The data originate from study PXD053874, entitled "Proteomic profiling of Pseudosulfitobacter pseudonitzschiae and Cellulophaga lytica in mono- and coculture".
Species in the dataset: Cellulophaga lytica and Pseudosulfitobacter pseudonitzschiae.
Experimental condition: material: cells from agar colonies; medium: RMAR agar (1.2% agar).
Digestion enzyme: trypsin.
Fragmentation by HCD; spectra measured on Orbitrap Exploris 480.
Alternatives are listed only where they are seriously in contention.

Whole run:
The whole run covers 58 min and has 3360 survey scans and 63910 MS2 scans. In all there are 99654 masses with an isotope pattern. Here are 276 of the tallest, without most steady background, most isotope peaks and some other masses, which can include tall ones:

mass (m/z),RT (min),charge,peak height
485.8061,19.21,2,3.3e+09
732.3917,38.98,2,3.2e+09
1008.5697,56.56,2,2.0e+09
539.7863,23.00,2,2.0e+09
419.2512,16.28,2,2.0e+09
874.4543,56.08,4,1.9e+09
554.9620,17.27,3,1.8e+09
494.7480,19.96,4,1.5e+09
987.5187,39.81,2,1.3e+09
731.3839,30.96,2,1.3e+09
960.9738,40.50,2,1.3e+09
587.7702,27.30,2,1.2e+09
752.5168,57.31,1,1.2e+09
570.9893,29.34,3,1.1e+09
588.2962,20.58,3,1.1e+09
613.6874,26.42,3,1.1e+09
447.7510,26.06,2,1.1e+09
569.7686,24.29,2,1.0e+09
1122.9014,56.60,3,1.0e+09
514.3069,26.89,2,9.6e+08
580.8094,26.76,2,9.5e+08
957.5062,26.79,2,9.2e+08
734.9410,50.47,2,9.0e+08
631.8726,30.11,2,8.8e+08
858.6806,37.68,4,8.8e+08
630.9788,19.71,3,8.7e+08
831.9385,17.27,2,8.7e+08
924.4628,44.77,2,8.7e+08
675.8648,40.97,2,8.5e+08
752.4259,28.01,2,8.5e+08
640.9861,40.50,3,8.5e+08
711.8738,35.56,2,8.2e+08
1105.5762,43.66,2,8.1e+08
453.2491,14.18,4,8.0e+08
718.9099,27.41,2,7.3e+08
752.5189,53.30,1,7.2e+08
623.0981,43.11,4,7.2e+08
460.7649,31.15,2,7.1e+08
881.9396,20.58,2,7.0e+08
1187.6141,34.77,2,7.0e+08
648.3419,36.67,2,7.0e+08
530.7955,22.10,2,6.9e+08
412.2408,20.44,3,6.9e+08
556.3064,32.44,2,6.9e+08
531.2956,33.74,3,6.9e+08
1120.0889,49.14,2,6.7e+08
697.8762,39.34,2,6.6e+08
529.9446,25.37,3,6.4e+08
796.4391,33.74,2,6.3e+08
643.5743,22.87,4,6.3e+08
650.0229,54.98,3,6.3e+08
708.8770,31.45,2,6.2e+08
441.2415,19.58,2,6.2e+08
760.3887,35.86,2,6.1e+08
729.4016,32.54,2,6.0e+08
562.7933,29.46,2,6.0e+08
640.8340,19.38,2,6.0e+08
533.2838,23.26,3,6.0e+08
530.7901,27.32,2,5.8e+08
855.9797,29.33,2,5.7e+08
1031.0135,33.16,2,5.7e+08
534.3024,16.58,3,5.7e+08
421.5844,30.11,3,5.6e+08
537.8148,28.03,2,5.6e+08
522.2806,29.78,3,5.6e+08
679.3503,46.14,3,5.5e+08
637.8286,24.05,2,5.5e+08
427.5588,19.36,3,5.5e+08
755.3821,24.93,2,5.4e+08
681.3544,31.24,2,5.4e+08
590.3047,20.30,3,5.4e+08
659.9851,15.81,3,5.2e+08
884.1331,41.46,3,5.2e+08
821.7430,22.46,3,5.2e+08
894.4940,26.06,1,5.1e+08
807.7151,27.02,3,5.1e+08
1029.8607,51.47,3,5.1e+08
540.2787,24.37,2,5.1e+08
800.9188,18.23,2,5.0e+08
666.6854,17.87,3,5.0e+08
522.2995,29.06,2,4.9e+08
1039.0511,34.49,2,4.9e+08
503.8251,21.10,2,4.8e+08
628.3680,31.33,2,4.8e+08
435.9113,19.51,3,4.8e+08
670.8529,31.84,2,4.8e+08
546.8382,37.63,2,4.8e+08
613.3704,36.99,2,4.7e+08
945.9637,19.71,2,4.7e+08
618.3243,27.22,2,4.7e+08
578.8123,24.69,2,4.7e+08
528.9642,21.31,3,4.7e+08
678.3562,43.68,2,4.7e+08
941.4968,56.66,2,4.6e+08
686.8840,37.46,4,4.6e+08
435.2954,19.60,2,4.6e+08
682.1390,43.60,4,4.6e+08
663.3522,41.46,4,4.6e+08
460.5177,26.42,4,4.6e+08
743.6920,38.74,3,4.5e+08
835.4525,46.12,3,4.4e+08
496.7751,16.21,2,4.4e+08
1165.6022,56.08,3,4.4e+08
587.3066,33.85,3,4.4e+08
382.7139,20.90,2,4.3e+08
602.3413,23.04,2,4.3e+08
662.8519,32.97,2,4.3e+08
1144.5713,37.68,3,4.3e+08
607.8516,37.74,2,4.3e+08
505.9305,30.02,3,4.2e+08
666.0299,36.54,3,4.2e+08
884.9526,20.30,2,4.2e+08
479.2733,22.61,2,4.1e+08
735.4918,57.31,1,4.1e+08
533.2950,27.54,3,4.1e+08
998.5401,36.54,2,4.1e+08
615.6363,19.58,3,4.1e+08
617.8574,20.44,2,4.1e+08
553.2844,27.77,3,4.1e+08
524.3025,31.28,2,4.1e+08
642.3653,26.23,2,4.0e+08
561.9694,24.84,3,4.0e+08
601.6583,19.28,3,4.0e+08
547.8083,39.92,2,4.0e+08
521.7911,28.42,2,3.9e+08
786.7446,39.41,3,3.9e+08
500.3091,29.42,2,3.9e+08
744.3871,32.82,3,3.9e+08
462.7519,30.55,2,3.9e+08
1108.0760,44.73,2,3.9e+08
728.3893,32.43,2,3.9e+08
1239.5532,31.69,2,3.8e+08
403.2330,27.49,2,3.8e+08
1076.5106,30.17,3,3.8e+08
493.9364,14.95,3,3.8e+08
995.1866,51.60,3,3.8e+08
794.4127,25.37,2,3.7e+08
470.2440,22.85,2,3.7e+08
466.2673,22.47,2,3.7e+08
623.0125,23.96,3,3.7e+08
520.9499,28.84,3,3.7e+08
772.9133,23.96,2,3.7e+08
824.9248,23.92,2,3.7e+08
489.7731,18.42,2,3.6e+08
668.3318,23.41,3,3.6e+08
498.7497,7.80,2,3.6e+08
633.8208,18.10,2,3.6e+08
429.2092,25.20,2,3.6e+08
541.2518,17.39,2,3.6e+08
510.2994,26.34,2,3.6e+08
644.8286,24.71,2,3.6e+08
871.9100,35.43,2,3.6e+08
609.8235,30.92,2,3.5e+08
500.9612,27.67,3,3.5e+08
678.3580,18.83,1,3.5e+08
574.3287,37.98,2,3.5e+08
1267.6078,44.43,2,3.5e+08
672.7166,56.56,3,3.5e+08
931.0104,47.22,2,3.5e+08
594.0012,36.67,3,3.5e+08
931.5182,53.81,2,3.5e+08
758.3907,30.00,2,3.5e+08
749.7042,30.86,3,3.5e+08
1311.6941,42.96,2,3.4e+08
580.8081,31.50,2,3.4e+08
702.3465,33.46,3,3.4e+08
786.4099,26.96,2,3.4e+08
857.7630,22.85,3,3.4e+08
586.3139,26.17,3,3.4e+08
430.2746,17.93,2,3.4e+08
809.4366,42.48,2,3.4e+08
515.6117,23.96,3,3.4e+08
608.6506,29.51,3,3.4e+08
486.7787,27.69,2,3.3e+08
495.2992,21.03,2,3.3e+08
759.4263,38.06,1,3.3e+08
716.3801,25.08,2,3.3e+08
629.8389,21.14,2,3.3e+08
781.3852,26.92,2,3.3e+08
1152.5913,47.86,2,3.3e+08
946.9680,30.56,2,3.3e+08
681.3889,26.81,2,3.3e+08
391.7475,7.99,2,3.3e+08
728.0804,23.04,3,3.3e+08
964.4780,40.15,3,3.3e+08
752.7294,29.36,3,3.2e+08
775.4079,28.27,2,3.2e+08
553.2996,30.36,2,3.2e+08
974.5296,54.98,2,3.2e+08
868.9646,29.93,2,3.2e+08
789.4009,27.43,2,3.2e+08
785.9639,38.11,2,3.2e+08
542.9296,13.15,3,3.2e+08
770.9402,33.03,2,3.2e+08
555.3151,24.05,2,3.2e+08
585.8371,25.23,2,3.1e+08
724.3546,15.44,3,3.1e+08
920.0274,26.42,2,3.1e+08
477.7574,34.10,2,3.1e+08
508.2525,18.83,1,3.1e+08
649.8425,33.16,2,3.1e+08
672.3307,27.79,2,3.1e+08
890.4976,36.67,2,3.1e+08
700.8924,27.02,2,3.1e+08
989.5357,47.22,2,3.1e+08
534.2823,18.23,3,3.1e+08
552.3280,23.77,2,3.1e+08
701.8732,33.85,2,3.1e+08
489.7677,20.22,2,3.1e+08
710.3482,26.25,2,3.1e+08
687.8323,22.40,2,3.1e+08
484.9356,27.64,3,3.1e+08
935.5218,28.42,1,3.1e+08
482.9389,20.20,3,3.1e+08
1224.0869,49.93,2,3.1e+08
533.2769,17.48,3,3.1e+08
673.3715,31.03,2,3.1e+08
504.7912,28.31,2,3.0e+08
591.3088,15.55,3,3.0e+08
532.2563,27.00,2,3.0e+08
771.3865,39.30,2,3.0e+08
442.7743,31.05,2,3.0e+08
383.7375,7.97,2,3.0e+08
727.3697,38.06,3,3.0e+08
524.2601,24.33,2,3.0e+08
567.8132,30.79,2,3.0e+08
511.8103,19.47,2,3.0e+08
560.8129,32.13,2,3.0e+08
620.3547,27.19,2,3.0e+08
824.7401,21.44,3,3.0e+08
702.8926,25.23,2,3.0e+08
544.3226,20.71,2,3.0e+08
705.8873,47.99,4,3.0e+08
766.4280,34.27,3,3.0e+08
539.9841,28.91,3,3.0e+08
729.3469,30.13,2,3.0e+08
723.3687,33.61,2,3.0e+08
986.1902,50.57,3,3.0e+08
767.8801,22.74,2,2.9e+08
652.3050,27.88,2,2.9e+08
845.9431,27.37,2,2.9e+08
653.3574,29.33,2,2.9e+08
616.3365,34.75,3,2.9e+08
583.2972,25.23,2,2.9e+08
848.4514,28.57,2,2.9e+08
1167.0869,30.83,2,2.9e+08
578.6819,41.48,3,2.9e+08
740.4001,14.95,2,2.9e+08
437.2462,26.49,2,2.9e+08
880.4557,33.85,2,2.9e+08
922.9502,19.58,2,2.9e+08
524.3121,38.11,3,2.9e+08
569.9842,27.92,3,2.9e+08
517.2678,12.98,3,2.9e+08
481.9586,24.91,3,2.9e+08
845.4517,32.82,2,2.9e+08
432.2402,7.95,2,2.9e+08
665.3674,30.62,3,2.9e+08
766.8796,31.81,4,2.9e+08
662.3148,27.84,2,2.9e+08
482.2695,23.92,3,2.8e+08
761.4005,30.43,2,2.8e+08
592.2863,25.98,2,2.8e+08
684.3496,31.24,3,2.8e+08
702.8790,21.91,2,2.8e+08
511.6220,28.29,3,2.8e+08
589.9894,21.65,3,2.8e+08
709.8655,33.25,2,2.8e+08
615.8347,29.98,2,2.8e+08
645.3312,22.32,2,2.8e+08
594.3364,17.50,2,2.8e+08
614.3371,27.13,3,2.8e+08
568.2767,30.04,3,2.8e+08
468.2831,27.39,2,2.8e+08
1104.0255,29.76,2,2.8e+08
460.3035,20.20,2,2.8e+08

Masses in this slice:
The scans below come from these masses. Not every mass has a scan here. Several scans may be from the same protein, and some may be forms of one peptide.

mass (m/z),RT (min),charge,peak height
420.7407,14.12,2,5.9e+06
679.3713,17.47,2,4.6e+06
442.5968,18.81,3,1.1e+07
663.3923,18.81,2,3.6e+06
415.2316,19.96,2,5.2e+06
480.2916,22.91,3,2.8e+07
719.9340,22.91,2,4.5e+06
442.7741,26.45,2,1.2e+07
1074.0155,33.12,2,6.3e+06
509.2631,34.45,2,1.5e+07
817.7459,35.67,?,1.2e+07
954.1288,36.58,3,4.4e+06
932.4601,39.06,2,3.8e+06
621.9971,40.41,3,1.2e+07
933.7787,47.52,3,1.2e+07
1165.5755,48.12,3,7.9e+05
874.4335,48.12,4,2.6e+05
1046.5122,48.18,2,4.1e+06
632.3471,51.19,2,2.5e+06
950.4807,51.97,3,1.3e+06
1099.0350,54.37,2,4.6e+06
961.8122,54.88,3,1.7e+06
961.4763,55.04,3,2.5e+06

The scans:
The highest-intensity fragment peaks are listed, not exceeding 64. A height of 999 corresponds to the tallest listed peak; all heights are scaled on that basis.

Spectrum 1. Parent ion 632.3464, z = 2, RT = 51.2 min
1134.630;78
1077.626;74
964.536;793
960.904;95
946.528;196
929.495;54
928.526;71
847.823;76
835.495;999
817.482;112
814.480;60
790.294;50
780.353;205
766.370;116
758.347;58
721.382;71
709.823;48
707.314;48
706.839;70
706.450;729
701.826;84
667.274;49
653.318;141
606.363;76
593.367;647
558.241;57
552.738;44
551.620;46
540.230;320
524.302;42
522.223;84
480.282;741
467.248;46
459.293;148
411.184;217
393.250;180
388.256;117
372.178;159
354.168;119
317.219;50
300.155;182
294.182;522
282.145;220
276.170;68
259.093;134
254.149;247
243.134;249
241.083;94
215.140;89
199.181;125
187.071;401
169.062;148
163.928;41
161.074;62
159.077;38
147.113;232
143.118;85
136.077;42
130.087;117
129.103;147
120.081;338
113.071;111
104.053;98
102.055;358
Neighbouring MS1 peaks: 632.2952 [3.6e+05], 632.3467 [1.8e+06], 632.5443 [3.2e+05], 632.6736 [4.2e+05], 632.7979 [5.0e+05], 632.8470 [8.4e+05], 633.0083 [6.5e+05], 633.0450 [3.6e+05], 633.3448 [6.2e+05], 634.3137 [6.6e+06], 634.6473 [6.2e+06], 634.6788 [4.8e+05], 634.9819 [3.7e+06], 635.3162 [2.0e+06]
Peaks accounted for: 147.113: y1 | 294.182: y2 | 393.250: y3 | 480.282: y4 | 593.367: y5 | 706.450: y6 | 835.495: y7 | 964.536: y8 | 1077.626: y9 | 187.071: b2 | 300.155: b3 | 558.241: b5 | 129.103: y1-H2O | 130.087: y1-NH3 | 276.170: y2-H2O | 817.482: y7-H2O | 946.528: y8-H2O | 169.062: b2-H2O | 282.145: b3-H2O | 411.184: b4-H2O | 540.230: b5-H2O | 653.318: b6-H2O | 102.055: a1 | 159.077: a2 | 215.140: internal LE-CO | 241.083: internal EE-H2O | 243.134: internal LE | 259.093: internal EE | 354.168: internal LEE-H2O | 372.178: internal LEE | 120.081: imm(F)
Ranking:
1. EGLEELLSVFK (99%)
From: 3-deoxy-manno-octulosonate cytidylyltransferase (kdsB, F0RIQ1)

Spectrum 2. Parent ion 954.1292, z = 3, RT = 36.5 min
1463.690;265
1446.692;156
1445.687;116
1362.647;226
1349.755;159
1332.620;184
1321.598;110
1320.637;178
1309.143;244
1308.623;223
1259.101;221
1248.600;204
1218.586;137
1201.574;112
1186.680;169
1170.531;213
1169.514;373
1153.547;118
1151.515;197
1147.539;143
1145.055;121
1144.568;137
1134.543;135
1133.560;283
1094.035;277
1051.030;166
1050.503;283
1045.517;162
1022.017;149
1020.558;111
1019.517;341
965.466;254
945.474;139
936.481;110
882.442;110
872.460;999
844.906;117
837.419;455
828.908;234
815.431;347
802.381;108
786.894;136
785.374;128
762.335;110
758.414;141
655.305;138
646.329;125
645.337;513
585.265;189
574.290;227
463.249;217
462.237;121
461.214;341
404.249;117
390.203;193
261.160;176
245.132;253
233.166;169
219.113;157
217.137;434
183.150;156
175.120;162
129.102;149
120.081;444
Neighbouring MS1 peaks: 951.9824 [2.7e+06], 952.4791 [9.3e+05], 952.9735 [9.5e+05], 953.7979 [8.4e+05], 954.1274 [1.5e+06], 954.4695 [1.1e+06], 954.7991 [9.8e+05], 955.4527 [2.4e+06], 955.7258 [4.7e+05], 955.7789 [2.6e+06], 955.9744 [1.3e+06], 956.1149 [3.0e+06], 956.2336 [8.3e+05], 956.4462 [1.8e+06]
Peaks accounted for: 462.237: y3 | 786.894: y13++ | 965.466: y16++ | 1022.017: y17++ | 1050.503: y18++ | 1094.035: y19++ | 1144.568: y20++ | 1201.574: y21++ | 1259.101: y22++ | 1308.623: y23++ | 245.132: b2 | 129.102: y1-H2O | 217.137: a2
Ranking:
1. MIVDNTSGIEIDTPEDLERAQAEWK (90%)
From: 3-deoxy-manno-octulosonate cytidylyltransferase (kdsB, F0RIQ1)

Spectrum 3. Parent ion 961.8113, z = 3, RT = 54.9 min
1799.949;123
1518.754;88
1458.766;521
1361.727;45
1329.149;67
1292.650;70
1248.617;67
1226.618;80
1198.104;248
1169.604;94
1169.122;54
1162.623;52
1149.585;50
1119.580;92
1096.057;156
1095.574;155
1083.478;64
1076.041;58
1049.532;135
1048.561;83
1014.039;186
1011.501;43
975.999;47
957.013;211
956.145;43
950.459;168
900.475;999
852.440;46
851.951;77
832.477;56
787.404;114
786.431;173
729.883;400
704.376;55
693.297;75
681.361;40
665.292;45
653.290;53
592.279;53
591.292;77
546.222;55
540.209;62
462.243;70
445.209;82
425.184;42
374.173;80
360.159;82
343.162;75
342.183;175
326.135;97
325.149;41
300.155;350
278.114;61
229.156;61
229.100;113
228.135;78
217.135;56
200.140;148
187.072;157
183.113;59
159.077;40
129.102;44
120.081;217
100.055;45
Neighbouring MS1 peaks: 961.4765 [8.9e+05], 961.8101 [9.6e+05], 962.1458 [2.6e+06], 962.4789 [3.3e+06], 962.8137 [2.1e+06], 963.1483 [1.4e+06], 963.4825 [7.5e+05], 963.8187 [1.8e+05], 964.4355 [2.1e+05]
Peaks accounted for: 462.243: y3 | 591.292: y4 | 704.376: y5 | 832.477: y6 | 1048.561: y8 | 1119.580: y9 | 1248.617: y10 | 1361.727: y11 | 681.361: y11++ | 1458.766: y12 | 729.883: y12++ | 786.431: y13++ | 851.951: y14++ | 1799.949: y15 | 900.475: y15++ | 957.013: y16++ | 1014.039: y17++ | 1095.574: y18++ | 1169.122: y19++ | 1226.618: y20++ | 187.072: b2 | 300.155: b3 | 546.222: b5 | 693.297: b6 | 1083.478: b9 | 159.077: a2 | 200.140: internal NL-CO | 228.135: internal NL | 229.100: internal PM | 278.114: internal YN | 342.183: internal LPM | 360.159: internal LMD | 425.184: internal FYN | 540.209: internal DFYN | 120.081: imm(F)
Ranking:
1. DALMDFYNLPMLPLEASEKIEC[+71.0371]IR as its M+1 isotope (90%)
From: 3-deoxy-manno-octulosonate cytidylyltransferase (kdsB, F0RIQ1)

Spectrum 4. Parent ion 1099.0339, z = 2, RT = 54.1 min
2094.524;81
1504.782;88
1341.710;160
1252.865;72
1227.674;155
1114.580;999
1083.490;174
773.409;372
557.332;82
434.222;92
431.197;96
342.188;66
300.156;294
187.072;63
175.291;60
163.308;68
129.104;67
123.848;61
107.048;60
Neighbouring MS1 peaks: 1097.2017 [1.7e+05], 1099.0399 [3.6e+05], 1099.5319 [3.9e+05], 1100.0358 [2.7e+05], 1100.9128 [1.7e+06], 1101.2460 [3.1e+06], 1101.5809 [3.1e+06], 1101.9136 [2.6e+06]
Peaks accounted for: 434.222: y4 | 773.409: y7 | 1114.580: y10 | 1227.674: y11 | 1341.710: y12 | 1504.782: y13 | 187.072: b2 | 300.156: b3 | 431.197: b4 | 1083.490: b9 | 129.104: y1-H2O | 342.188: internal LPM
Ranking:
1. DALMDFYNLPMLPLEASEK (99%)
From: 3-deoxy-manno-octulosonate cytidylyltransferase (kdsB, F0RIQ1)

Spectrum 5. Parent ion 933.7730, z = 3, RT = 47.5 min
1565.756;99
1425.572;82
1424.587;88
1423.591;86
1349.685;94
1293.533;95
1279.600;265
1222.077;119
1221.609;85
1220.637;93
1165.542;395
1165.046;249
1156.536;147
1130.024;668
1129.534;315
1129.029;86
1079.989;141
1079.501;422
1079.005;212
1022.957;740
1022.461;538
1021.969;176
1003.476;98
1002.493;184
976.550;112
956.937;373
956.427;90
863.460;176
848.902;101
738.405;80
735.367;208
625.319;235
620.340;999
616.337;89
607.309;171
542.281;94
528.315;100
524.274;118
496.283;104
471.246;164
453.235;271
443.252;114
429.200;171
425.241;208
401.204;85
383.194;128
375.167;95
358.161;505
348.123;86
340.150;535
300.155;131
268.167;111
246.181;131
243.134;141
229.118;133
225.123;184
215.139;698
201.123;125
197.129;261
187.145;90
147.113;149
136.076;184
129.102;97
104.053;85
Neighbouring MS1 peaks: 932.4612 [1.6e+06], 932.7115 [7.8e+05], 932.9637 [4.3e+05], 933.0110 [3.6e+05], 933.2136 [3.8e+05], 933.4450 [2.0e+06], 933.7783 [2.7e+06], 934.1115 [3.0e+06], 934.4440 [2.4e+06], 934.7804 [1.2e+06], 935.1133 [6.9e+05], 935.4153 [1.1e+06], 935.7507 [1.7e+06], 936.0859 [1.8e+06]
Peaks accounted for: 147.113: y1 | 246.181: y2 | 620.340: y5 | 735.367: y6 | 863.460: y7 | 976.550: y8 | 1220.637: y10 | 1349.685: y11 | 1565.756: y13 | 848.902: y14++ | 956.937: y16++ | 1022.461: y17++ | 1079.005: y18++ | 1129.534: y19++ | 1165.046: y20++ | 243.134: b2 | 358.161: b3 | 471.246: b4 | 542.281: b5 | 129.102: y1-H2O | 1156.536: y20-NH3++ | 225.123: b2-H2O | 340.150: b3-H2O | 453.235: b4-H2O | 524.274: b5-H2O | 625.319: b6-H2O | 738.405: b7-H2O | 1130.024: b20-H2O++ | 215.139: a2 | 443.252: a4 | 201.123: internal ID-CO | 229.118: internal ID | 300.155: internal DLA | 348.123: internal MSE | 375.167: internal PNY | 401.204: internal DLAT | 104.053: imm(M) | 136.076: imm(Y) | 1022.957: y17++ iso1 | 1079.501: y18++ iso1 | 1165.542: y20++ iso1
Ranking:
1. EIDLATIMSEMTDEN(deam)EIKDPNYVK (95%)
From: 3-deoxy-manno-octulosonate cytidylyltransferase (kdsB, F0RIQ1)

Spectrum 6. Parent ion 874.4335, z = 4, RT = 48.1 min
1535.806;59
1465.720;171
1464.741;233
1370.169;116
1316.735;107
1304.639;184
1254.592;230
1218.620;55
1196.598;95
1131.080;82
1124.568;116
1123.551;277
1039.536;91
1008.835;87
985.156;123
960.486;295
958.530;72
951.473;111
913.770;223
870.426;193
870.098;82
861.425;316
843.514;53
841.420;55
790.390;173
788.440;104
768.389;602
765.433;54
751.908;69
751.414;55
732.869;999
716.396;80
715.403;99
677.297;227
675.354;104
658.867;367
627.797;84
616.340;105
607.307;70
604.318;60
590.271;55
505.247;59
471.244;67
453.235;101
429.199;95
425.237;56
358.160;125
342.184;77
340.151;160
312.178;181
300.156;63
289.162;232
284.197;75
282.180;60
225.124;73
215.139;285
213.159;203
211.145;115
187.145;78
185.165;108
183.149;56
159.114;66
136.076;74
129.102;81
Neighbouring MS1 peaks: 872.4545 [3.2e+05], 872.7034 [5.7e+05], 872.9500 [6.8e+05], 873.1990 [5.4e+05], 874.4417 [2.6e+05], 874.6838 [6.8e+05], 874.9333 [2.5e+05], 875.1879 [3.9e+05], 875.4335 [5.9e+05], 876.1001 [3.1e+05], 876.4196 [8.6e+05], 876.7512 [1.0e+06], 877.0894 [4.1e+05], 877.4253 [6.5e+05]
Against scan 5, this peptide measures about 695.41 Da heavier. Recurring here: scan 5's b3 and b4. Shifted by that mass, divided by the ion's charge: scan 5's y14++ to 1196.598 (y20++ here), y16++ to 1304.639 (y22++ here), y17++ to 1370.169 (y23++ here).
Peaks accounted for: 289.162: y2 | 616.340: y5 | 715.403: y6 | 843.514: y7 | 1316.735: y11 | 658.867: y11++ | 716.396: y12++ | 958.530: y16++ | 1131.080: y19++ | 1196.598: y20++ | 1304.639: y22++ | 870.098: y22+++ | 1370.169: y23++ | 913.770: y23+++ | 951.473: y24+++ | 985.156: y25+++ | 1008.835: y26+++ | 358.160: b3 | 471.244: b4 | 300.156: y5-NH3++ | 225.124: b2-H2O | 340.151: b3-H2O | 453.235: b4-H2O | 215.139: a2 | 136.076: imm(Y) | 870.426: y22+++ iso1
Ranking:
1. EIDLATIMSEMTDENEIKDPNYVKVIVDNR (99%)
From: 3-deoxy-manno-octulosonate cytidylyltransferase (kdsB, F0RIQ1)

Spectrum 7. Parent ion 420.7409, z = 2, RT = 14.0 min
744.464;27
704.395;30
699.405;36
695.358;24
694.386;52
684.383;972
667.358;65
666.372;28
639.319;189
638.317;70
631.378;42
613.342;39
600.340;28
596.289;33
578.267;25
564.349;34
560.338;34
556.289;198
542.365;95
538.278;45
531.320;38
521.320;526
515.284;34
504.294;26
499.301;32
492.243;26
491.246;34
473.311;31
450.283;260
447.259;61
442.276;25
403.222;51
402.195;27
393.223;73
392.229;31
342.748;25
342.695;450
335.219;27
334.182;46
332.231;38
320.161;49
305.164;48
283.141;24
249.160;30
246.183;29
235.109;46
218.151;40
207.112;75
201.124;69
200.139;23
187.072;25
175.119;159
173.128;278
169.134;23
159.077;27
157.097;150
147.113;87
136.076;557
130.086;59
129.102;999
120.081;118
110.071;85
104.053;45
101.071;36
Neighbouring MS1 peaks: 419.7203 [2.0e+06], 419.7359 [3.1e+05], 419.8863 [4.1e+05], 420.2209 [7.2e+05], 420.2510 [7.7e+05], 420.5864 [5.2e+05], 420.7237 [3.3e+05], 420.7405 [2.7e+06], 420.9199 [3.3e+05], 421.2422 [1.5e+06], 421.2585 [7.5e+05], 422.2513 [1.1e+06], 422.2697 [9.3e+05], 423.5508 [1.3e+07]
Peaks accounted for: 147.113: y1 | 450.283: y3 | 521.320: y4 | 684.383: y5 | 342.695: y5++ | 392.229: y6++ | 157.097: b2 | 320.161: b3 | 130.086: y1-NH3 | 504.294: y4-NH3 | 667.358: y5-NH3 | 334.182: y5-NH3++ | 129.102: a2 | 207.112: internal YA-CO | 235.109: internal YA | 538.278: internal YAFR | 120.081: imm(F) | 136.076: imm(Y)
Ranking:
1. GVYAFRK (85%)
2. something unlisted (15%)
From: 3-deoxy-manno-octulosonate cytidylyltransferase (kdsB, F0RIQ1)
Probable co-eluting peptide: TGDKILAIDGKK/3 at m/z 420.25, with 159.077: b2 | 332.231: y3 | 447.259: y4 | 515.284: b5 | 560.338: y5 | 631.378: y6 | 699.405: b7 | 744.464: y7

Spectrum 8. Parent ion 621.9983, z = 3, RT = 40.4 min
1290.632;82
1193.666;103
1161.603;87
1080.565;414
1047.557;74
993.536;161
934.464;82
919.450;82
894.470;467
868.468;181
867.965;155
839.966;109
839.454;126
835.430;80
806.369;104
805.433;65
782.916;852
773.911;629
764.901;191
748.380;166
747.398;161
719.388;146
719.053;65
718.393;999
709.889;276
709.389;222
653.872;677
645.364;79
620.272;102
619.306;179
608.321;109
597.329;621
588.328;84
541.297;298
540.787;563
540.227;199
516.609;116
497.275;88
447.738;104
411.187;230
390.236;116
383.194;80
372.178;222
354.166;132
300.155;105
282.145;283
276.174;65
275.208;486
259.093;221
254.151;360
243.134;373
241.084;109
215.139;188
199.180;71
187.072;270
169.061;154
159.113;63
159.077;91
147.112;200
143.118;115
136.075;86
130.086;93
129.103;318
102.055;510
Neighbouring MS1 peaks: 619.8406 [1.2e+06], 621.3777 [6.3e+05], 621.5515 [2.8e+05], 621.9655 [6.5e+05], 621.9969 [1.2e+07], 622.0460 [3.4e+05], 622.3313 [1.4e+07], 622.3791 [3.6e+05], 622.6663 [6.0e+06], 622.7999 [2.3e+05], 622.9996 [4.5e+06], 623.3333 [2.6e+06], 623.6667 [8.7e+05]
Compared with scan 1, this peptide measures about 600.29 Da heavier. The peaks in common include scan 1's b2, b3 and y1. Moved by the same mass: scan 1's y2 to 894.470 (y7 here), y3 to 993.536 (y8 here), y4 to 1080.565 (y9 here), y5 to 1193.666 (y10 here).
Peaks accounted for: 147.112: y1 | 275.208: y2 | 390.236: y3 | 619.306: y5 | 747.398: y6 | 894.470: y7 | 447.738: y7++ | 993.536: y8 | 497.275: y8++ | 1080.565: y9 | 540.787: y9++ | 1193.666: y10 | 597.329: y10++ | 653.872: y11++ | 718.393: y12++ | 782.916: y13++ | 839.454: y14++ | 867.965: y15++ | 187.072: b2 | 300.155: b3 | 129.103: y1-H2O | 130.086: y1-NH3 | 588.328: y10-H2O++ | 645.364: y11-NH3++ | 709.389: y12-H2O++ | 709.889: y12-NH3++ | 773.911: y13-H2O++ | 169.061: b2-H2O | 282.145: b3-H2O | 411.187: b4-H2O | 540.227: b5-H2O | 102.055: a1 | 159.077: a2 | 215.139: internal LE-CO | 241.084: internal EE-H2O | 243.134: internal LE | 259.093: internal EE | 354.166: internal LEE-H2O | 372.178: internal LEE | 868.468: y15++ iso1
Ranking:
1. EGLEELLSVFKNDDKK (99%)
From: 3-deoxy-manno-octulosonate cytidylyltransferase (kdsB, F0RIQ1)

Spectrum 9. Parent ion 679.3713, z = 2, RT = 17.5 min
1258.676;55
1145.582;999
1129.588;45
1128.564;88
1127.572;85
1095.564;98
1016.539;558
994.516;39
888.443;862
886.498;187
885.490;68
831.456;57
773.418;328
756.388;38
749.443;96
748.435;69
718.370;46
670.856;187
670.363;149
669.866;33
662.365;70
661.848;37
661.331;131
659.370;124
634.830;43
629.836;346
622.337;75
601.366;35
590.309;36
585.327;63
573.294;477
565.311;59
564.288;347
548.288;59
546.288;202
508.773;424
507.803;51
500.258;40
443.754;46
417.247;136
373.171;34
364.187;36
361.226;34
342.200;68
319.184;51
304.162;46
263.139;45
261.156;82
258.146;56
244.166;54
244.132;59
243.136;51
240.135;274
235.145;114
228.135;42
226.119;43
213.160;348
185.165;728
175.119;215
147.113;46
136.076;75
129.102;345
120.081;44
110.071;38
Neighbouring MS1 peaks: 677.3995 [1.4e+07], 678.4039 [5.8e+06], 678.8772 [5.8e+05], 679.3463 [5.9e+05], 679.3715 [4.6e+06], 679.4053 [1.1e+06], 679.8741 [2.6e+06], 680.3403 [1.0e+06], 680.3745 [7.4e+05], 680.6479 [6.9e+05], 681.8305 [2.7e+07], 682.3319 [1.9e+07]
Peaks accounted for: no ion series assigned
Ranking: unassigned

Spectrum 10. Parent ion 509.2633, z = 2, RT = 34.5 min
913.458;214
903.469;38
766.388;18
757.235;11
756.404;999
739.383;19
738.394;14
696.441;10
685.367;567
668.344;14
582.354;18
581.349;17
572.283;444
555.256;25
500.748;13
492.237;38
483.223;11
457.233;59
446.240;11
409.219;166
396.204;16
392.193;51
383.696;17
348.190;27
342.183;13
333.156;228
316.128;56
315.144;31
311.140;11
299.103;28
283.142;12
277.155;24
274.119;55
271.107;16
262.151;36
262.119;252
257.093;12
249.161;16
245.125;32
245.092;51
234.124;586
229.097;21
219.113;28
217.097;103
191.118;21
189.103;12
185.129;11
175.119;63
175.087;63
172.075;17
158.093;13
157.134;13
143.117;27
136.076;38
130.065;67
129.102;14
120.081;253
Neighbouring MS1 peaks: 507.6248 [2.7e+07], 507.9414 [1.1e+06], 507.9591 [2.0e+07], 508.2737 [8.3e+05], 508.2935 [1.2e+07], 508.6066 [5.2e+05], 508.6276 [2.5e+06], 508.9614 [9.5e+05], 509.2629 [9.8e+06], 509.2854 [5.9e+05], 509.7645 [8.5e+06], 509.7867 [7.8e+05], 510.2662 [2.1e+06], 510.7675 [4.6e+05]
Peaks accounted for: 175.119: y1 | 262.151: y2 | 409.219: y3 | 572.283: y4 | 685.367: y5 | 756.404: y6 | 903.469: y7 | 262.119: b2 | 333.156: b3 | 446.240: b4 | 158.093: y1-NH3 | 245.125: y2-NH3 | 392.193: y3-NH3 | 555.256: y4-NH3 | 668.344: y5-NH3 | 738.394: y6-H2O | 739.383: y6-NH3 | 245.092: b2-NH3 | 315.144: b3-H2O | 316.128: b3-NH3 | 234.124: a2 | 500.748: p-NH3++ | 157.134: internal AL-CO | 185.129: internal AL | 191.118: internal FA-CO | 219.113: internal FA | 249.161: internal LY-CO | 277.155: internal LY | 283.142: internal YF-CO | 311.140: internal YF | 348.190: internal ALY | 120.081: imm(F) | 136.076: imm(Y)
Ranking:
1. NFALYFSR (99%)
From: 3-deoxy-manno-octulosonate cytidylyltransferase (kdsB, F0RIQ1)

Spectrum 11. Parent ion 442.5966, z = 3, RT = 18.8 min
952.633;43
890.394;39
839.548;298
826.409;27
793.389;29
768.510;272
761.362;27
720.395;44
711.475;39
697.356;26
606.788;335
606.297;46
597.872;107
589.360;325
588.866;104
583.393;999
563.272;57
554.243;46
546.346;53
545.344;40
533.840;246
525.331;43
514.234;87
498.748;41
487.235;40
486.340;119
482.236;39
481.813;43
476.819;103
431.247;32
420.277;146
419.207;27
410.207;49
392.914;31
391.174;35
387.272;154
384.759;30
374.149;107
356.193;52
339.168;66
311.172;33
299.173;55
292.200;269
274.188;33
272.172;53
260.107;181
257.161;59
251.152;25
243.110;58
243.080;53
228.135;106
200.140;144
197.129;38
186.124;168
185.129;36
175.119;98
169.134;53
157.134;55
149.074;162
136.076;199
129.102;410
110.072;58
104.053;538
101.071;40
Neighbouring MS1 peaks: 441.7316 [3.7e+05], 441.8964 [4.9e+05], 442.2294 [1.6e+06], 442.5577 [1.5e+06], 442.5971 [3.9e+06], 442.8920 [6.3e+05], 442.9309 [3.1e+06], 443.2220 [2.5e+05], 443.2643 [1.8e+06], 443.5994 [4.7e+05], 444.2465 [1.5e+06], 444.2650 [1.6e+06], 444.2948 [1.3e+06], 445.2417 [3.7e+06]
Peaks accounted for: 175.119: y1 | 274.188: y2 | 387.272: y3 | 486.340: y4 | 583.393: y5 | 292.200: y5++ | 768.510: y7 | 384.759: y7++ | 839.548: y8 | 420.277: y8++ | 952.633: y9 | 476.819: y9++ | 533.840: y10++ | 597.872: y11++ | 260.107: b2 | 374.149: b3 | 487.235: b4 | 257.161: y2-NH3 | 525.331: y10-NH3++ | 589.360: y11-NH3++ | 243.080: b2-NH3 | 157.134: internal LA-CO | 169.134: internal PV-CO | 185.129: internal LA | 186.124: internal GK | 197.129: internal PV | 200.140: internal NL-CO | 228.135: internal NL | 243.110: internal QN | 299.173: internal NLA | 356.193: internal QNL | 101.071: imm(Q) | 104.053: imm(M)
Ranking:
1. MQNLAGKPVIVR (99%)
From: 3-deoxy-manno-octulosonate cytidylyltransferase (kdsB, F0RIQ1)

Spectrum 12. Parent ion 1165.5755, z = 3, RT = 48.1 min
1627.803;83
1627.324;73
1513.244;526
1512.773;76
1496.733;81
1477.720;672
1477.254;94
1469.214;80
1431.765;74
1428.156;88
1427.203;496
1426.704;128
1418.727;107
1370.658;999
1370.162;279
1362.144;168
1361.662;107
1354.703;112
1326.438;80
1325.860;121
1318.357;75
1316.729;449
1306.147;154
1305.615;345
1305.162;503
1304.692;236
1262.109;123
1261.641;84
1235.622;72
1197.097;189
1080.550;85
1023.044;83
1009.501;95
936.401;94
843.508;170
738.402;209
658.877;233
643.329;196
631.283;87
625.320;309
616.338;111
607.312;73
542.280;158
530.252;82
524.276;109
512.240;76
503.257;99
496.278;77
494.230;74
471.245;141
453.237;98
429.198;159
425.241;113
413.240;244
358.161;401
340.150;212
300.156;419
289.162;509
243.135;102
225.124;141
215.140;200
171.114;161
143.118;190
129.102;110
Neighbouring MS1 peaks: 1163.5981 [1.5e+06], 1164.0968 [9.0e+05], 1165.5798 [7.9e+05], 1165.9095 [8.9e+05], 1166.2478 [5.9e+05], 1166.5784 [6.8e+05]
Same neutral mass as scan 6, in a different charge state and at about the same time. The peaks in common include scan 6's b3, b4, y2, y5, y7, y11, y11++ and y23++.
Peaks accounted for: 289.162: y2 | 503.257: y4 | 616.338: y5 | 843.508: y7 | 1316.729: y11 | 658.877: y11++ | 1431.765: y12 | 1023.044: y17++ | 1080.550: y18++ | 1370.162: y23++ | 1426.704: y24++ | 243.135: b2 | 358.161: b3 | 471.245: b4 | 542.280: b5 | 643.329: b6 | 1496.733: b26++ | 300.156: y5-NH3++ | 1361.662: y23-NH3++ | 225.124: b2-H2O | 340.150: b3-H2O | 453.237: b4-H2O | 524.276: b5-H2O | 625.320: b6-H2O | 738.402: b7-H2O | 215.140: a2 | 413.240: internal IDLA
Ranking:
1. EIDLATIMSEMTDENEIKDPNYVKVIVDNR (90%)
From: 3-deoxy-manno-octulosonate cytidylyltransferase (kdsB, F0RIQ1)

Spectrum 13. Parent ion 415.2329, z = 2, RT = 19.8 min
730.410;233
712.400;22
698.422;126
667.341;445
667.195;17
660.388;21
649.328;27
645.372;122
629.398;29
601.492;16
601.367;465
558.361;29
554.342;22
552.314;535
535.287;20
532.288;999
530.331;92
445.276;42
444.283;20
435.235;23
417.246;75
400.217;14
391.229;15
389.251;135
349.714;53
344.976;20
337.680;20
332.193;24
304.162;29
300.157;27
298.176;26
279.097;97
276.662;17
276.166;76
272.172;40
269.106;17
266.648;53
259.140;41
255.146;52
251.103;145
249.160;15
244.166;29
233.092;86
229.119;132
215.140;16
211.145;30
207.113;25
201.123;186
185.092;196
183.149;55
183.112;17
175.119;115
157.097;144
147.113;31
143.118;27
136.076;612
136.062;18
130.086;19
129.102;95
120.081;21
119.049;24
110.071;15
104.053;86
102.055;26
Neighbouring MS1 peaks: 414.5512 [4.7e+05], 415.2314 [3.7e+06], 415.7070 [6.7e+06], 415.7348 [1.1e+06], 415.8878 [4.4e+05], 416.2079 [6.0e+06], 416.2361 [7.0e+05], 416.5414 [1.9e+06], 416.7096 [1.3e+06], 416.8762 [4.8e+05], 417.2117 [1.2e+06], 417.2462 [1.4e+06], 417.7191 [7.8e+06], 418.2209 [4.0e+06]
Peaks accounted for: 175.119: y1 | 272.172: y2 | 435.235: y3 | 532.288: y4 | 266.648: y4++ | 645.372: y5 | 185.092: b2 | 298.176: b3 | 255.146: y2-NH3 | 157.097: a2 | 136.076: imm(Y)
Ranking:
1. SPIPYPR (99%)
From: 3-deoxy-manno-octulosonate cytidylyltransferase (kdsB, F0RIQ1)
Probable co-eluting peptide: VEALLER/2 at m/z 415.24, with 229.119: b2 | 300.157: b3 | 304.162: y2 | 417.246: y3 | 530.331: y4 | 601.367: y5 | 730.410: y6

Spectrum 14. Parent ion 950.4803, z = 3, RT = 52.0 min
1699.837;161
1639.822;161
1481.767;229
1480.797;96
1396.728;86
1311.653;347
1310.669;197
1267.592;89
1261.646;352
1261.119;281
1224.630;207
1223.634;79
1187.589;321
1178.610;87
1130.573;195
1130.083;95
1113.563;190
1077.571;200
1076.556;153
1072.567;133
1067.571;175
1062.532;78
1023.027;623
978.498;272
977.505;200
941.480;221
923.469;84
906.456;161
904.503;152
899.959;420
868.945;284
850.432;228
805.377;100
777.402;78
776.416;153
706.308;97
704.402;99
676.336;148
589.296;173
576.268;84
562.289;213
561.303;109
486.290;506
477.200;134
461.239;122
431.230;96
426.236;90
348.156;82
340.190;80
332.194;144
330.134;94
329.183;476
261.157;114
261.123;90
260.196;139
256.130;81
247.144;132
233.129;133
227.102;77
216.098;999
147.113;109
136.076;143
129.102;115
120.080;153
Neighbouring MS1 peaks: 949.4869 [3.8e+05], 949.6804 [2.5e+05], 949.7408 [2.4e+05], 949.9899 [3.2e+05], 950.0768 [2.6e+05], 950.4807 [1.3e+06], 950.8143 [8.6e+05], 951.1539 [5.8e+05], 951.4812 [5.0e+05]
Peaks accounted for: 147.113: y1 | 261.157: y3 | 332.194: y4 | 461.239: y5 | 562.289: y6 | 776.416: y8 | 904.503: y9 | 1067.571: y10 | 1396.728: y13 | 1699.837: y16 | 850.432: y16++ | 899.959: y17++ | 1023.027: y19++ | 1072.567: y20++ | 1130.083: y21++ | 1187.589: y22++ | 1261.119: y23++ | 216.098: b2 | 329.183: b3 | 706.308: b6 | 805.377: b7 | 129.102: y1-H2O | 247.144: internal VF | 477.200: internal FDDV | 120.080: imm(F) | 136.076: imm(Y)
Ranking:
1. TNLFDDVFVVTDSDTIYKTITEAGGK (99%)
From: 3-deoxy-manno-octulosonate cytidylyltransferase (kdsB, F0RIQ1)

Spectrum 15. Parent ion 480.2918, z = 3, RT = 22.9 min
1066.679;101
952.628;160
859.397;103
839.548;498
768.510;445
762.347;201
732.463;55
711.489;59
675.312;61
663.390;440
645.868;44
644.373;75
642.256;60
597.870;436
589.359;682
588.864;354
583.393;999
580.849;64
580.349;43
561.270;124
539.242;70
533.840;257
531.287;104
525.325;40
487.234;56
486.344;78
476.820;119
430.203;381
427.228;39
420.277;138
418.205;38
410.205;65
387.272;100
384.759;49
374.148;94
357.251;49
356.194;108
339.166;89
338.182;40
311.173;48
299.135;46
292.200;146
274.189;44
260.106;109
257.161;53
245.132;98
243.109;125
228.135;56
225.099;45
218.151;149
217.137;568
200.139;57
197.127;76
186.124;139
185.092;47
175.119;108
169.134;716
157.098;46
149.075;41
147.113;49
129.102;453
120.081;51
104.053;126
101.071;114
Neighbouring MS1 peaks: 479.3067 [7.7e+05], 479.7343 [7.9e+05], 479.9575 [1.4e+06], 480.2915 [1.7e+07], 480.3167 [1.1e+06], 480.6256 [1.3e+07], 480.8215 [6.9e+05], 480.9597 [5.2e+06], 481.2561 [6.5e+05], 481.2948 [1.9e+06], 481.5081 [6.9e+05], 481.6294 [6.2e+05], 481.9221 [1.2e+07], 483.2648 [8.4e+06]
Relative to scan 11, this peptide measures about 113.09 Da heavier. Recurring here: that scan's y7, y7++, y8, y8++, y9, y9++, y10++ and y11++. Moved by the same mass: scan 11's b3 to 487.234 (b4 here).
Peaks accounted for: 175.119: y1 | 274.189: y2 | 387.272: y3 | 486.344: y4 | 583.393: y5 | 292.200: y5++ | 711.489: y6 | 768.510: y7 | 384.759: y7++ | 839.548: y8 | 420.277: y8++ | 952.628: y9 | 476.820: y9++ | 1066.679: y10 | 533.840: y10++ | 597.870: y11++ | 663.390: y12++ | 245.132: b2 | 487.234: b4 | 257.161: y2-NH3 | 525.325: y10-NH3++ | 589.359: y11-NH3++ | 217.137: a2 | 169.134: internal PV-CO | 186.124: internal GK | 197.127: internal PV | 200.139: internal NL-CO | 228.135: internal NL | 243.109: internal QN | 260.106: internal MQ | 356.194: internal QNL | 374.148: internal MQN | 427.228: internal QNLA | 101.071: imm(Q) | 104.053: imm(M)
Ranking:
1. LMQNLAGKPVIVR (99%)
From: 3-deoxy-manno-octulosonate cytidylyltransferase (kdsB, F0RIQ1)

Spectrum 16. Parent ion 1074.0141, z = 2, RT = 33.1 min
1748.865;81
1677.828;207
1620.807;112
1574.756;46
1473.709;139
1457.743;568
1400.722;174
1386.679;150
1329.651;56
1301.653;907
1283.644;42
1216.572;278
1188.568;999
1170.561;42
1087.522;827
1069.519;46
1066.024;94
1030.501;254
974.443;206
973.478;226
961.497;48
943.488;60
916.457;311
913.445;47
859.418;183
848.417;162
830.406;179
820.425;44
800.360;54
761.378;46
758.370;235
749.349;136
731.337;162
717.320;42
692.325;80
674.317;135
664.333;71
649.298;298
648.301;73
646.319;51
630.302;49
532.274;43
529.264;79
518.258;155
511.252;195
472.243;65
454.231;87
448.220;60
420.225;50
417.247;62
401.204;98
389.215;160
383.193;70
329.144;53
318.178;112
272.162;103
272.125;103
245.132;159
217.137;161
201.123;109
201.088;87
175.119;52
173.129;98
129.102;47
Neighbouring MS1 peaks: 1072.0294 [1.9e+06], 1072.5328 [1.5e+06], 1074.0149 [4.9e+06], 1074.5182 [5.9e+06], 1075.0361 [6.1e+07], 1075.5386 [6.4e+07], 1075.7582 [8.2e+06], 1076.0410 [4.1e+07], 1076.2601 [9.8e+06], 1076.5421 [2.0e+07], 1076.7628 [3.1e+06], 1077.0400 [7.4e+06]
Peaks accounted for: 175.119: y1 | 417.247: y3 | 532.274: y4 | 758.370: y6 | 859.418: y7 | 974.443: y8 | 1087.522: y9 | 1216.572: y10 | 1329.651: y11 | 1386.679: y12 | 1473.709: y13 | 1574.756: y14 | 245.132: b2 | 674.317: b6 | 1069.519: y9-H2O | 800.360: b8-H2O | 913.445: b9-H2O | 217.137: a2 | 646.319: a6 | 329.144: internal VDN
Ranking:
1. MIVDNTSGIEIDTPEDLER (99%)
From: 3-deoxy-manno-octulosonate cytidylyltransferase (kdsB, F0RIQ1)

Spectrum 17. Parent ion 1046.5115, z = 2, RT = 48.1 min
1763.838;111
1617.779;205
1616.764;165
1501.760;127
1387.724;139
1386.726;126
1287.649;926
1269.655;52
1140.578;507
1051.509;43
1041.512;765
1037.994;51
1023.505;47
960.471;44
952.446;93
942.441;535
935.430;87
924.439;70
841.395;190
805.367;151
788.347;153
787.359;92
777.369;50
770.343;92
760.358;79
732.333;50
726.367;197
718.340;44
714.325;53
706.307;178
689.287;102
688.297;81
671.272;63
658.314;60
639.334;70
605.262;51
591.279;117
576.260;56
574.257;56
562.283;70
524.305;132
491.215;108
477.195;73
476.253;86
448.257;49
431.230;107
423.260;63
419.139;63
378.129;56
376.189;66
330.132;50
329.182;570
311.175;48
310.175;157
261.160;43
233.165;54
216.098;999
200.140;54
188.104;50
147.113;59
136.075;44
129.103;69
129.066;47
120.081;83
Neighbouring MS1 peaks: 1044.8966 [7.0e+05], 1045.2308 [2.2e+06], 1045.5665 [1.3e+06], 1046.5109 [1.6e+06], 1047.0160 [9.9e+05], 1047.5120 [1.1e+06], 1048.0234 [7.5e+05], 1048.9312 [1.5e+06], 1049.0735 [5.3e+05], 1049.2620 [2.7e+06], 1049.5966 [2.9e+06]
Against scan 14, this peptide measures about 757.41 Da lighter. The peaks in common include scan 14's b2, b3, b6, b7 and y1. Shifted by that mass: scan 14's y16 to 942.441 (y8 here).
Peaks accounted for: 147.113: y1 | 310.175: y2 | 423.260: y3 | 524.305: y4 | 639.334: y5 | 726.367: y6 | 841.395: y7 | 942.441: y8 | 1041.512: y9 | 1140.578: y10 | 1287.649: y11 | 1386.726: y12 | 1616.764: y14 | 1763.838: y15 | 216.098: b2 | 329.182: b3 | 476.253: b4 | 591.279: b5 | 706.307: b6 | 805.367: b7 | 952.446: b8 | 1051.509: b9 | 129.103: y1-H2O | 924.439: y8-H2O | 1023.505: y9-H2O | 562.283: y10-NH3++ | 311.175: b3-H2O | 574.257: b5-NH3 | 688.297: b6-H2O | 787.359: b7-H2O | 788.347: b7-NH3 | 188.104: a2 | 448.257: a4 | 1037.994: p-NH3++ | 233.165: internal LF-CO | 261.160: internal LF | 330.132: internal DDV | 376.189: internal LFD | 378.129: internal FDD | 419.139: internal TDSD | 477.195: internal FDDV | 491.215: internal LFDD | 120.081: imm(F) | 136.075: imm(Y) | 1387.724: y12 iso1 | 1617.779: y14 iso1
Ranking:
1. TNLFDDVFVVTDSDTIYK (99%)
From: 3-deoxy-manno-octulosonate cytidylyltransferase (kdsB, F0RIQ1)

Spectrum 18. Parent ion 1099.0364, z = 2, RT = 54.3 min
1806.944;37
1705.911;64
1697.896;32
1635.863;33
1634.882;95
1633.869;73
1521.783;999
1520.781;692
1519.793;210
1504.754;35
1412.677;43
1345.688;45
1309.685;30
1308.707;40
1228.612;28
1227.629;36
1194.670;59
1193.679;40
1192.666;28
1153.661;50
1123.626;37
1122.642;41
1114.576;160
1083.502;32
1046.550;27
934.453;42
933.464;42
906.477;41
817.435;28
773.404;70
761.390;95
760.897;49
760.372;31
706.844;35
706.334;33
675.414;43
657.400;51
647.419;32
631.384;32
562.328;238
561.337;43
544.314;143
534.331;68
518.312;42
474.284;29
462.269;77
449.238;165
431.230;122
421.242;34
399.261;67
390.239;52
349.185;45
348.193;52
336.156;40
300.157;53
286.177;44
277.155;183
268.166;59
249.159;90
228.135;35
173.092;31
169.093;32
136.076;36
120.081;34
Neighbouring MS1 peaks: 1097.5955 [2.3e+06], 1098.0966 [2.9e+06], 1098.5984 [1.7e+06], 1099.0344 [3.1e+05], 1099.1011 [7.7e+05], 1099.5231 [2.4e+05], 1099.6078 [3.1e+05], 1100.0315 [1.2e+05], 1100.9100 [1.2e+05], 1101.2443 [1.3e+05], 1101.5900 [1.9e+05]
The same precursor as scan 4 and at about the same time. The peaks in common include that scan's b3, b9, y7, y10 and y13.
Peaks accounted for: 773.404: y7 | 1114.576: y10 | 1504.754: y13 | 300.157: b3 | 1083.502: b9 | 120.081: imm(F) | 136.076: imm(Y)
Ranking:
1. DALMDFYNLPMLPLEASEK (60%)
2. something unlisted (40%)
From: 3-deoxy-manno-octulosonate cytidylyltransferase (kdsB, F0RIQ1), if the peptide is right

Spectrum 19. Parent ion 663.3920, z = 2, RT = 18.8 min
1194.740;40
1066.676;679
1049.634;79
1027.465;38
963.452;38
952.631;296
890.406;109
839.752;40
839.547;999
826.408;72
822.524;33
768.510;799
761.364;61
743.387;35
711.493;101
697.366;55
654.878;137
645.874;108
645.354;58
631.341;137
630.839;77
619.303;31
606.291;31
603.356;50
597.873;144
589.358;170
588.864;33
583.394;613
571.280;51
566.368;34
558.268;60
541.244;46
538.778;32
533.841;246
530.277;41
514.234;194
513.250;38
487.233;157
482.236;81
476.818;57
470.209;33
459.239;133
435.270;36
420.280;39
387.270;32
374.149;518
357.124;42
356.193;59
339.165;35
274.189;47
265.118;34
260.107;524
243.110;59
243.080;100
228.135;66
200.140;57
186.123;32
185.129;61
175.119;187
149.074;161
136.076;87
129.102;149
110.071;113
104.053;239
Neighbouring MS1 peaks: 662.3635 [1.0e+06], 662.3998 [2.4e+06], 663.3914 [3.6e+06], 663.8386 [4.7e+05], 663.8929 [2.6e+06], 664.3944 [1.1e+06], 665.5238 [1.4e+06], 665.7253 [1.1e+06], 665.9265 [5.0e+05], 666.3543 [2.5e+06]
The same neutral mass as scan 11, in a different charge state and at about the same time. Shared peaks include scan 11's y5, y7, y8, y8++, y9, y9++, y10++ and y11++.
Peaks accounted for: 175.119: y1 | 274.189: y2 | 387.270: y3 | 583.394: y5 | 711.493: y6 | 768.510: y7 | 839.547: y8 | 420.280: y8++ | 952.631: y9 | 476.818: y9++ | 1066.676: y10 | 533.841: y10++ | 1194.740: y11 | 597.873: y11++ | 260.107: b2 | 374.149: b3 | 487.233: b4 | 558.268: b5 | 743.387: b7 | 566.368: y5-NH3 | 822.524: y8-NH3 | 589.358: y11-NH3++ | 243.080: b2-NH3 | 357.124: b3-NH3 | 470.209: b4-NH3 | 541.244: b5-NH3 | 459.239: a4 | 530.277: a5 | 654.878: p-NH3++ | 185.129: internal LA | 186.123: internal GK | 200.140: internal NL-CO | 228.135: internal NL | 243.110: internal QN | 356.193: internal QNL | 104.053: imm(M)
Ranking:
1. MQNLAGKPVIVR (99%)
From: 3-deoxy-manno-octulosonate cytidylyltransferase (kdsB, F0RIQ1)

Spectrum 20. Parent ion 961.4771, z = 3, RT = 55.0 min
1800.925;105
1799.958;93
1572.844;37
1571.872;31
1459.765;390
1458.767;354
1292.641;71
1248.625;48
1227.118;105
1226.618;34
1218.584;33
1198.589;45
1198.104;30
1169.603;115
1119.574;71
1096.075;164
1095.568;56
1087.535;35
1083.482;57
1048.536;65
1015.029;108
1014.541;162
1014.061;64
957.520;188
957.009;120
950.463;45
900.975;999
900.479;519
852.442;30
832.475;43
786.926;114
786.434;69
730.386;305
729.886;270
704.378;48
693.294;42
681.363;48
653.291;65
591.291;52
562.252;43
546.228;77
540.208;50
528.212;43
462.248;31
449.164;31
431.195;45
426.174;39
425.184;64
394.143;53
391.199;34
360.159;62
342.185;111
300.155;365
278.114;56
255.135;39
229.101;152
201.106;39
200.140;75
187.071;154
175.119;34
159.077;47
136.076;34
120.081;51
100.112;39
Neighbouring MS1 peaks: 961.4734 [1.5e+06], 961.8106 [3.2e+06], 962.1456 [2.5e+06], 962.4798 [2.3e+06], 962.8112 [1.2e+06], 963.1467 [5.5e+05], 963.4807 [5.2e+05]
Relative to scan 4, the neutral mass is about 685.36 Da heavier. Shared peaks include that scan's b2, b3, b4 and b9. Shifted by that mass: scan 4's y4 to 1119.574 (y9 here), y7 to 1458.767 (y12 here), y10 to 1799.958 (y15 here).
Peaks accounted for: 175.119: y1 | 462.248: y3 | 591.291: y4 | 704.378: y5 | 832.475: y6 | 1048.536: y8 | 1119.574: y9 | 1248.625: y10 | 681.363: y11++ | 1458.767: y12 | 729.886: y12++ | 1571.872: y13 | 786.434: y13++ | 1799.958: y15 | 900.479: y15++ | 957.009: y16++ | 1095.568: y18++ | 1226.618: y20++ | 187.071: b2 | 300.155: b3 | 431.195: b4 | 546.228: b5 | 693.294: b6 | 1083.482: b9 | 528.212: b5-H2O | 159.077: a2 | 201.106: internal PM-CO | 229.101: internal PM | 278.114: internal YN | 342.185: internal LPM | 360.159: internal LMD | 391.199: internal YNL | 394.143: internal MDF | 425.184: internal FYN | 540.208: internal DFYN | 120.081: imm(F) | 136.076: imm(Y) | 730.386: y12++ iso1 | 900.975: y15++ iso1 | 1459.765: y12 iso1
Ranking:
1. DALMDFYNLPMLPLEASEKIEC[+71.0371]IR (90%)
From: 3-deoxy-manno-octulosonate cytidylyltransferase (kdsB, F0RIQ1)

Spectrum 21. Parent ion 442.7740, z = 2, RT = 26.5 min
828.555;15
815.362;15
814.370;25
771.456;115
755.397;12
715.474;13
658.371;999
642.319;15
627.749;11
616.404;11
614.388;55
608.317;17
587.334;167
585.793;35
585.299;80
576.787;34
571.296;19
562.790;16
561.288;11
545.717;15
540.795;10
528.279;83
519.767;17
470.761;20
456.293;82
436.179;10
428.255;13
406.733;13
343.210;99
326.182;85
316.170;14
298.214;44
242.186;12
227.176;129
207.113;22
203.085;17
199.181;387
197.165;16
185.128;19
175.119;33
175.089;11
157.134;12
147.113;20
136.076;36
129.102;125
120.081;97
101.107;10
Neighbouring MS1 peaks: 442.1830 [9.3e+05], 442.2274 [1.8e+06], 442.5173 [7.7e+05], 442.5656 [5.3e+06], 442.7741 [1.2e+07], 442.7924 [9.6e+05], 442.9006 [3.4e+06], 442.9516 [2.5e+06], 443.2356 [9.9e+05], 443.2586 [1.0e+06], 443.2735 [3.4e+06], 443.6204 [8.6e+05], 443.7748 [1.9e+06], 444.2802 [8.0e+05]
Peaks accounted for: 175.119: y1 | 343.210: y3 | 456.293: y4 | 587.334: y5 | 658.371: y6 | 771.456: y7 | 227.176: b2 | 298.214: b3 | 326.182: y3-NH3 | 199.181: a2 | 157.134: internal IA-CO | 175.089: internal AM-CO | 185.128: internal IA | 203.085: internal AM | 316.170: internal IAM
Ranking:
1. IIAMIPAR (99%)
From: 3-deoxy-manno-octulosonate cytidylyltransferase (kdsB, F0RIQ1)

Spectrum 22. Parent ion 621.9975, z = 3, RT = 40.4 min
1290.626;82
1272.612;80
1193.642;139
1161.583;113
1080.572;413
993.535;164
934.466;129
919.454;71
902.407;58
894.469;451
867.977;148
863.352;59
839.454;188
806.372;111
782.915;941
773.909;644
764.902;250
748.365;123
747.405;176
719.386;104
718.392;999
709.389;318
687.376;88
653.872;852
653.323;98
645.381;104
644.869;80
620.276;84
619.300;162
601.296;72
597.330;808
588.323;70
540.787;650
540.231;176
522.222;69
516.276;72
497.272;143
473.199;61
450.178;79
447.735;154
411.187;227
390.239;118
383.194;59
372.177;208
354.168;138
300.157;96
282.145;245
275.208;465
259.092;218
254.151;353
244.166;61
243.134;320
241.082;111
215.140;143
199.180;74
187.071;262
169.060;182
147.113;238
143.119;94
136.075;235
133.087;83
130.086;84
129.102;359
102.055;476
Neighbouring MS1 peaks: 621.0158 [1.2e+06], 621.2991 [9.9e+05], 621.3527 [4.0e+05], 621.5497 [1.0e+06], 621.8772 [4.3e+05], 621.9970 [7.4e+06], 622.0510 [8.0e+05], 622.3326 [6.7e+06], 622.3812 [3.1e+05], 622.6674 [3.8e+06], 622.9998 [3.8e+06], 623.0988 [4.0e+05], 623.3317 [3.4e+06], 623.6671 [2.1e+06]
Same precursor as scan 8 and at about the same time. Recurring here: scan 8's y9, y9++, y10, y10++, y11++, y12++, y13++ and y14++.
Peaks accounted for: 147.113: y1 | 275.208: y2 | 390.239: y3 | 619.300: y5 | 747.405: y6 | 894.469: y7 | 447.735: y7++ | 993.535: y8 | 497.272: y8++ | 1080.572: y9 | 540.787: y9++ | 1193.642: y10 | 597.330: y10++ | 653.872: y11++ | 718.392: y12++ | 782.915: y13++ | 839.454: y14++ | 187.071: b2 | 300.157: b3 | 129.102: y1-H2O | 130.086: y1-NH3 | 601.296: y5-H2O | 588.323: y10-H2O++ | 644.869: y11-H2O++ | 709.389: y12-H2O++ | 773.909: y13-H2O++ | 169.060: b2-H2O | 282.145: b3-H2O | 411.187: b4-H2O | 540.231: b5-H2O | 102.055: a1 | 215.140: internal LE-CO | 241.082: internal EE-H2O | 243.134: internal LE | 259.092: internal EE | 354.168: internal LEE-H2O | 372.177: internal LEE | 473.199: internal KNDD
Ranking:
1. EGLEELLSVFKNDDKK (99%)
From: 3-deoxy-manno-octulosonate cytidylyltransferase (kdsB, F0RIQ1)

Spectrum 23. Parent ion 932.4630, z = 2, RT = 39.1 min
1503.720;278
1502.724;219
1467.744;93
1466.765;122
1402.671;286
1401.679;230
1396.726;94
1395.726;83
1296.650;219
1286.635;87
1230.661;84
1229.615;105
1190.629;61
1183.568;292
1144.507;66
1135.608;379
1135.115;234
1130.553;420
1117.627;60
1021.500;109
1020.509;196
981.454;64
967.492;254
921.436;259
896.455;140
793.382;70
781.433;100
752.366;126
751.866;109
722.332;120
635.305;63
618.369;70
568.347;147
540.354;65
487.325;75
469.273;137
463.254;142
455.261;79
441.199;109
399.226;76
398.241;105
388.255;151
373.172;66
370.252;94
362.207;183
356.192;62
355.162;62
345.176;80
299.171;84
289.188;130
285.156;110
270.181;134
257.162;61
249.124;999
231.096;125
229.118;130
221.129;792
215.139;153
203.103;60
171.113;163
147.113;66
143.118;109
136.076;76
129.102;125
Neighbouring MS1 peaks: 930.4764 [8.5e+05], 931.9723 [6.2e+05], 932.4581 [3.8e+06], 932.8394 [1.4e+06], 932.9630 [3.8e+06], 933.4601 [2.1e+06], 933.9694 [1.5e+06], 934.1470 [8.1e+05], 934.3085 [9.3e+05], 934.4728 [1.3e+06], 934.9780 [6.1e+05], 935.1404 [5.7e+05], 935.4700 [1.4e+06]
Peaks accounted for: no ion series assigned
Ranking: unidentified
A peptide near this m/z would explain some peaks: LAGGVAVLYVGAASEVEMK/2 at m/z 932.50, with 147.113: y1 | 299.171: b4 | 398.241: b5 | 469.273: b6 | 568.347: b7 | 635.305: y5 | 793.382: y7 | 921.436: y9 | 1020.509: y10 | 1183.568: y11 | 1296.650: y12 | 1395.726: y13 | 1466.765: y14

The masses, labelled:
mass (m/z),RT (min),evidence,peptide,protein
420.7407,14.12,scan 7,GVYAFRK,kdsB
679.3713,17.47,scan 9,unknown,-
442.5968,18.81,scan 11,MQNLAGKPVIVR,kdsB
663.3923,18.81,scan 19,MQNLAGKPVIVR,kdsB
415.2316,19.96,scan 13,SPIPYPR,kdsB
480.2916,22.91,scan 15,LMQNLAGKPVIVR,kdsB
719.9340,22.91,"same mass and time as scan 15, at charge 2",LMQNLAGKPVIVR,kdsB
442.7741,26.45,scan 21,IIAMIPAR,kdsB
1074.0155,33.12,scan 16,MIVDNTSGIEIDTPEDLER,kdsB
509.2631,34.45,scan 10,NFALYFSR,kdsB
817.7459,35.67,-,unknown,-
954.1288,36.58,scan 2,MIVDNTSGIEIDTPEDLERAQAEWK,kdsB
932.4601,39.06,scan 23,unknown,-
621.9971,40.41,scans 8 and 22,EGLEELLSVFKNDDKK,kdsB
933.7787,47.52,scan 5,EIDLATIMSEMTDEN(deam)EIKDPNYVK,kdsB
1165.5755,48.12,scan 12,EIDLATIMSEMTDENEIKDPNYVKVIVDNR,kdsB
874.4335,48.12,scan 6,EIDLATIMSEMTDENEIKDPNYVKVIVDNR,kdsB
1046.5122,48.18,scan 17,TNLFDDVFVVTDSDTIYK,kdsB
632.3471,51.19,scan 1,EGLEELLSVFK,kdsB
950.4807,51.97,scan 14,TNLFDDVFVVTDSDTIYKTITEAGGK,kdsB
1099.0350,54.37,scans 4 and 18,DALMDFYNLPMLPLEASEK,kdsB
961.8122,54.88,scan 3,DALMDFYNLPMLPLEASEKIEC[+71.0371]IR as its M+1 isotope,kdsB
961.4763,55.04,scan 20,DALMDFYNLPMLPLEASEKIEC[+71.0371]IR,kdsB

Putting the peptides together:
- Scans 1, 2, 3, 4, 5, 6, 7, 8, 10, 11, 12, 13, 14, 15, 16, 17, 19, 20, 21 and 22: 16 peptides of 3-deoxy-manno-octulosonate cytidylyltransferase (kdsB, F0RIQ1). These scans cover residues 3-10, 20-32, 40-65, 105-165, 178-208 and 218-242 of its 242 residues. Scan 18 may belong here too.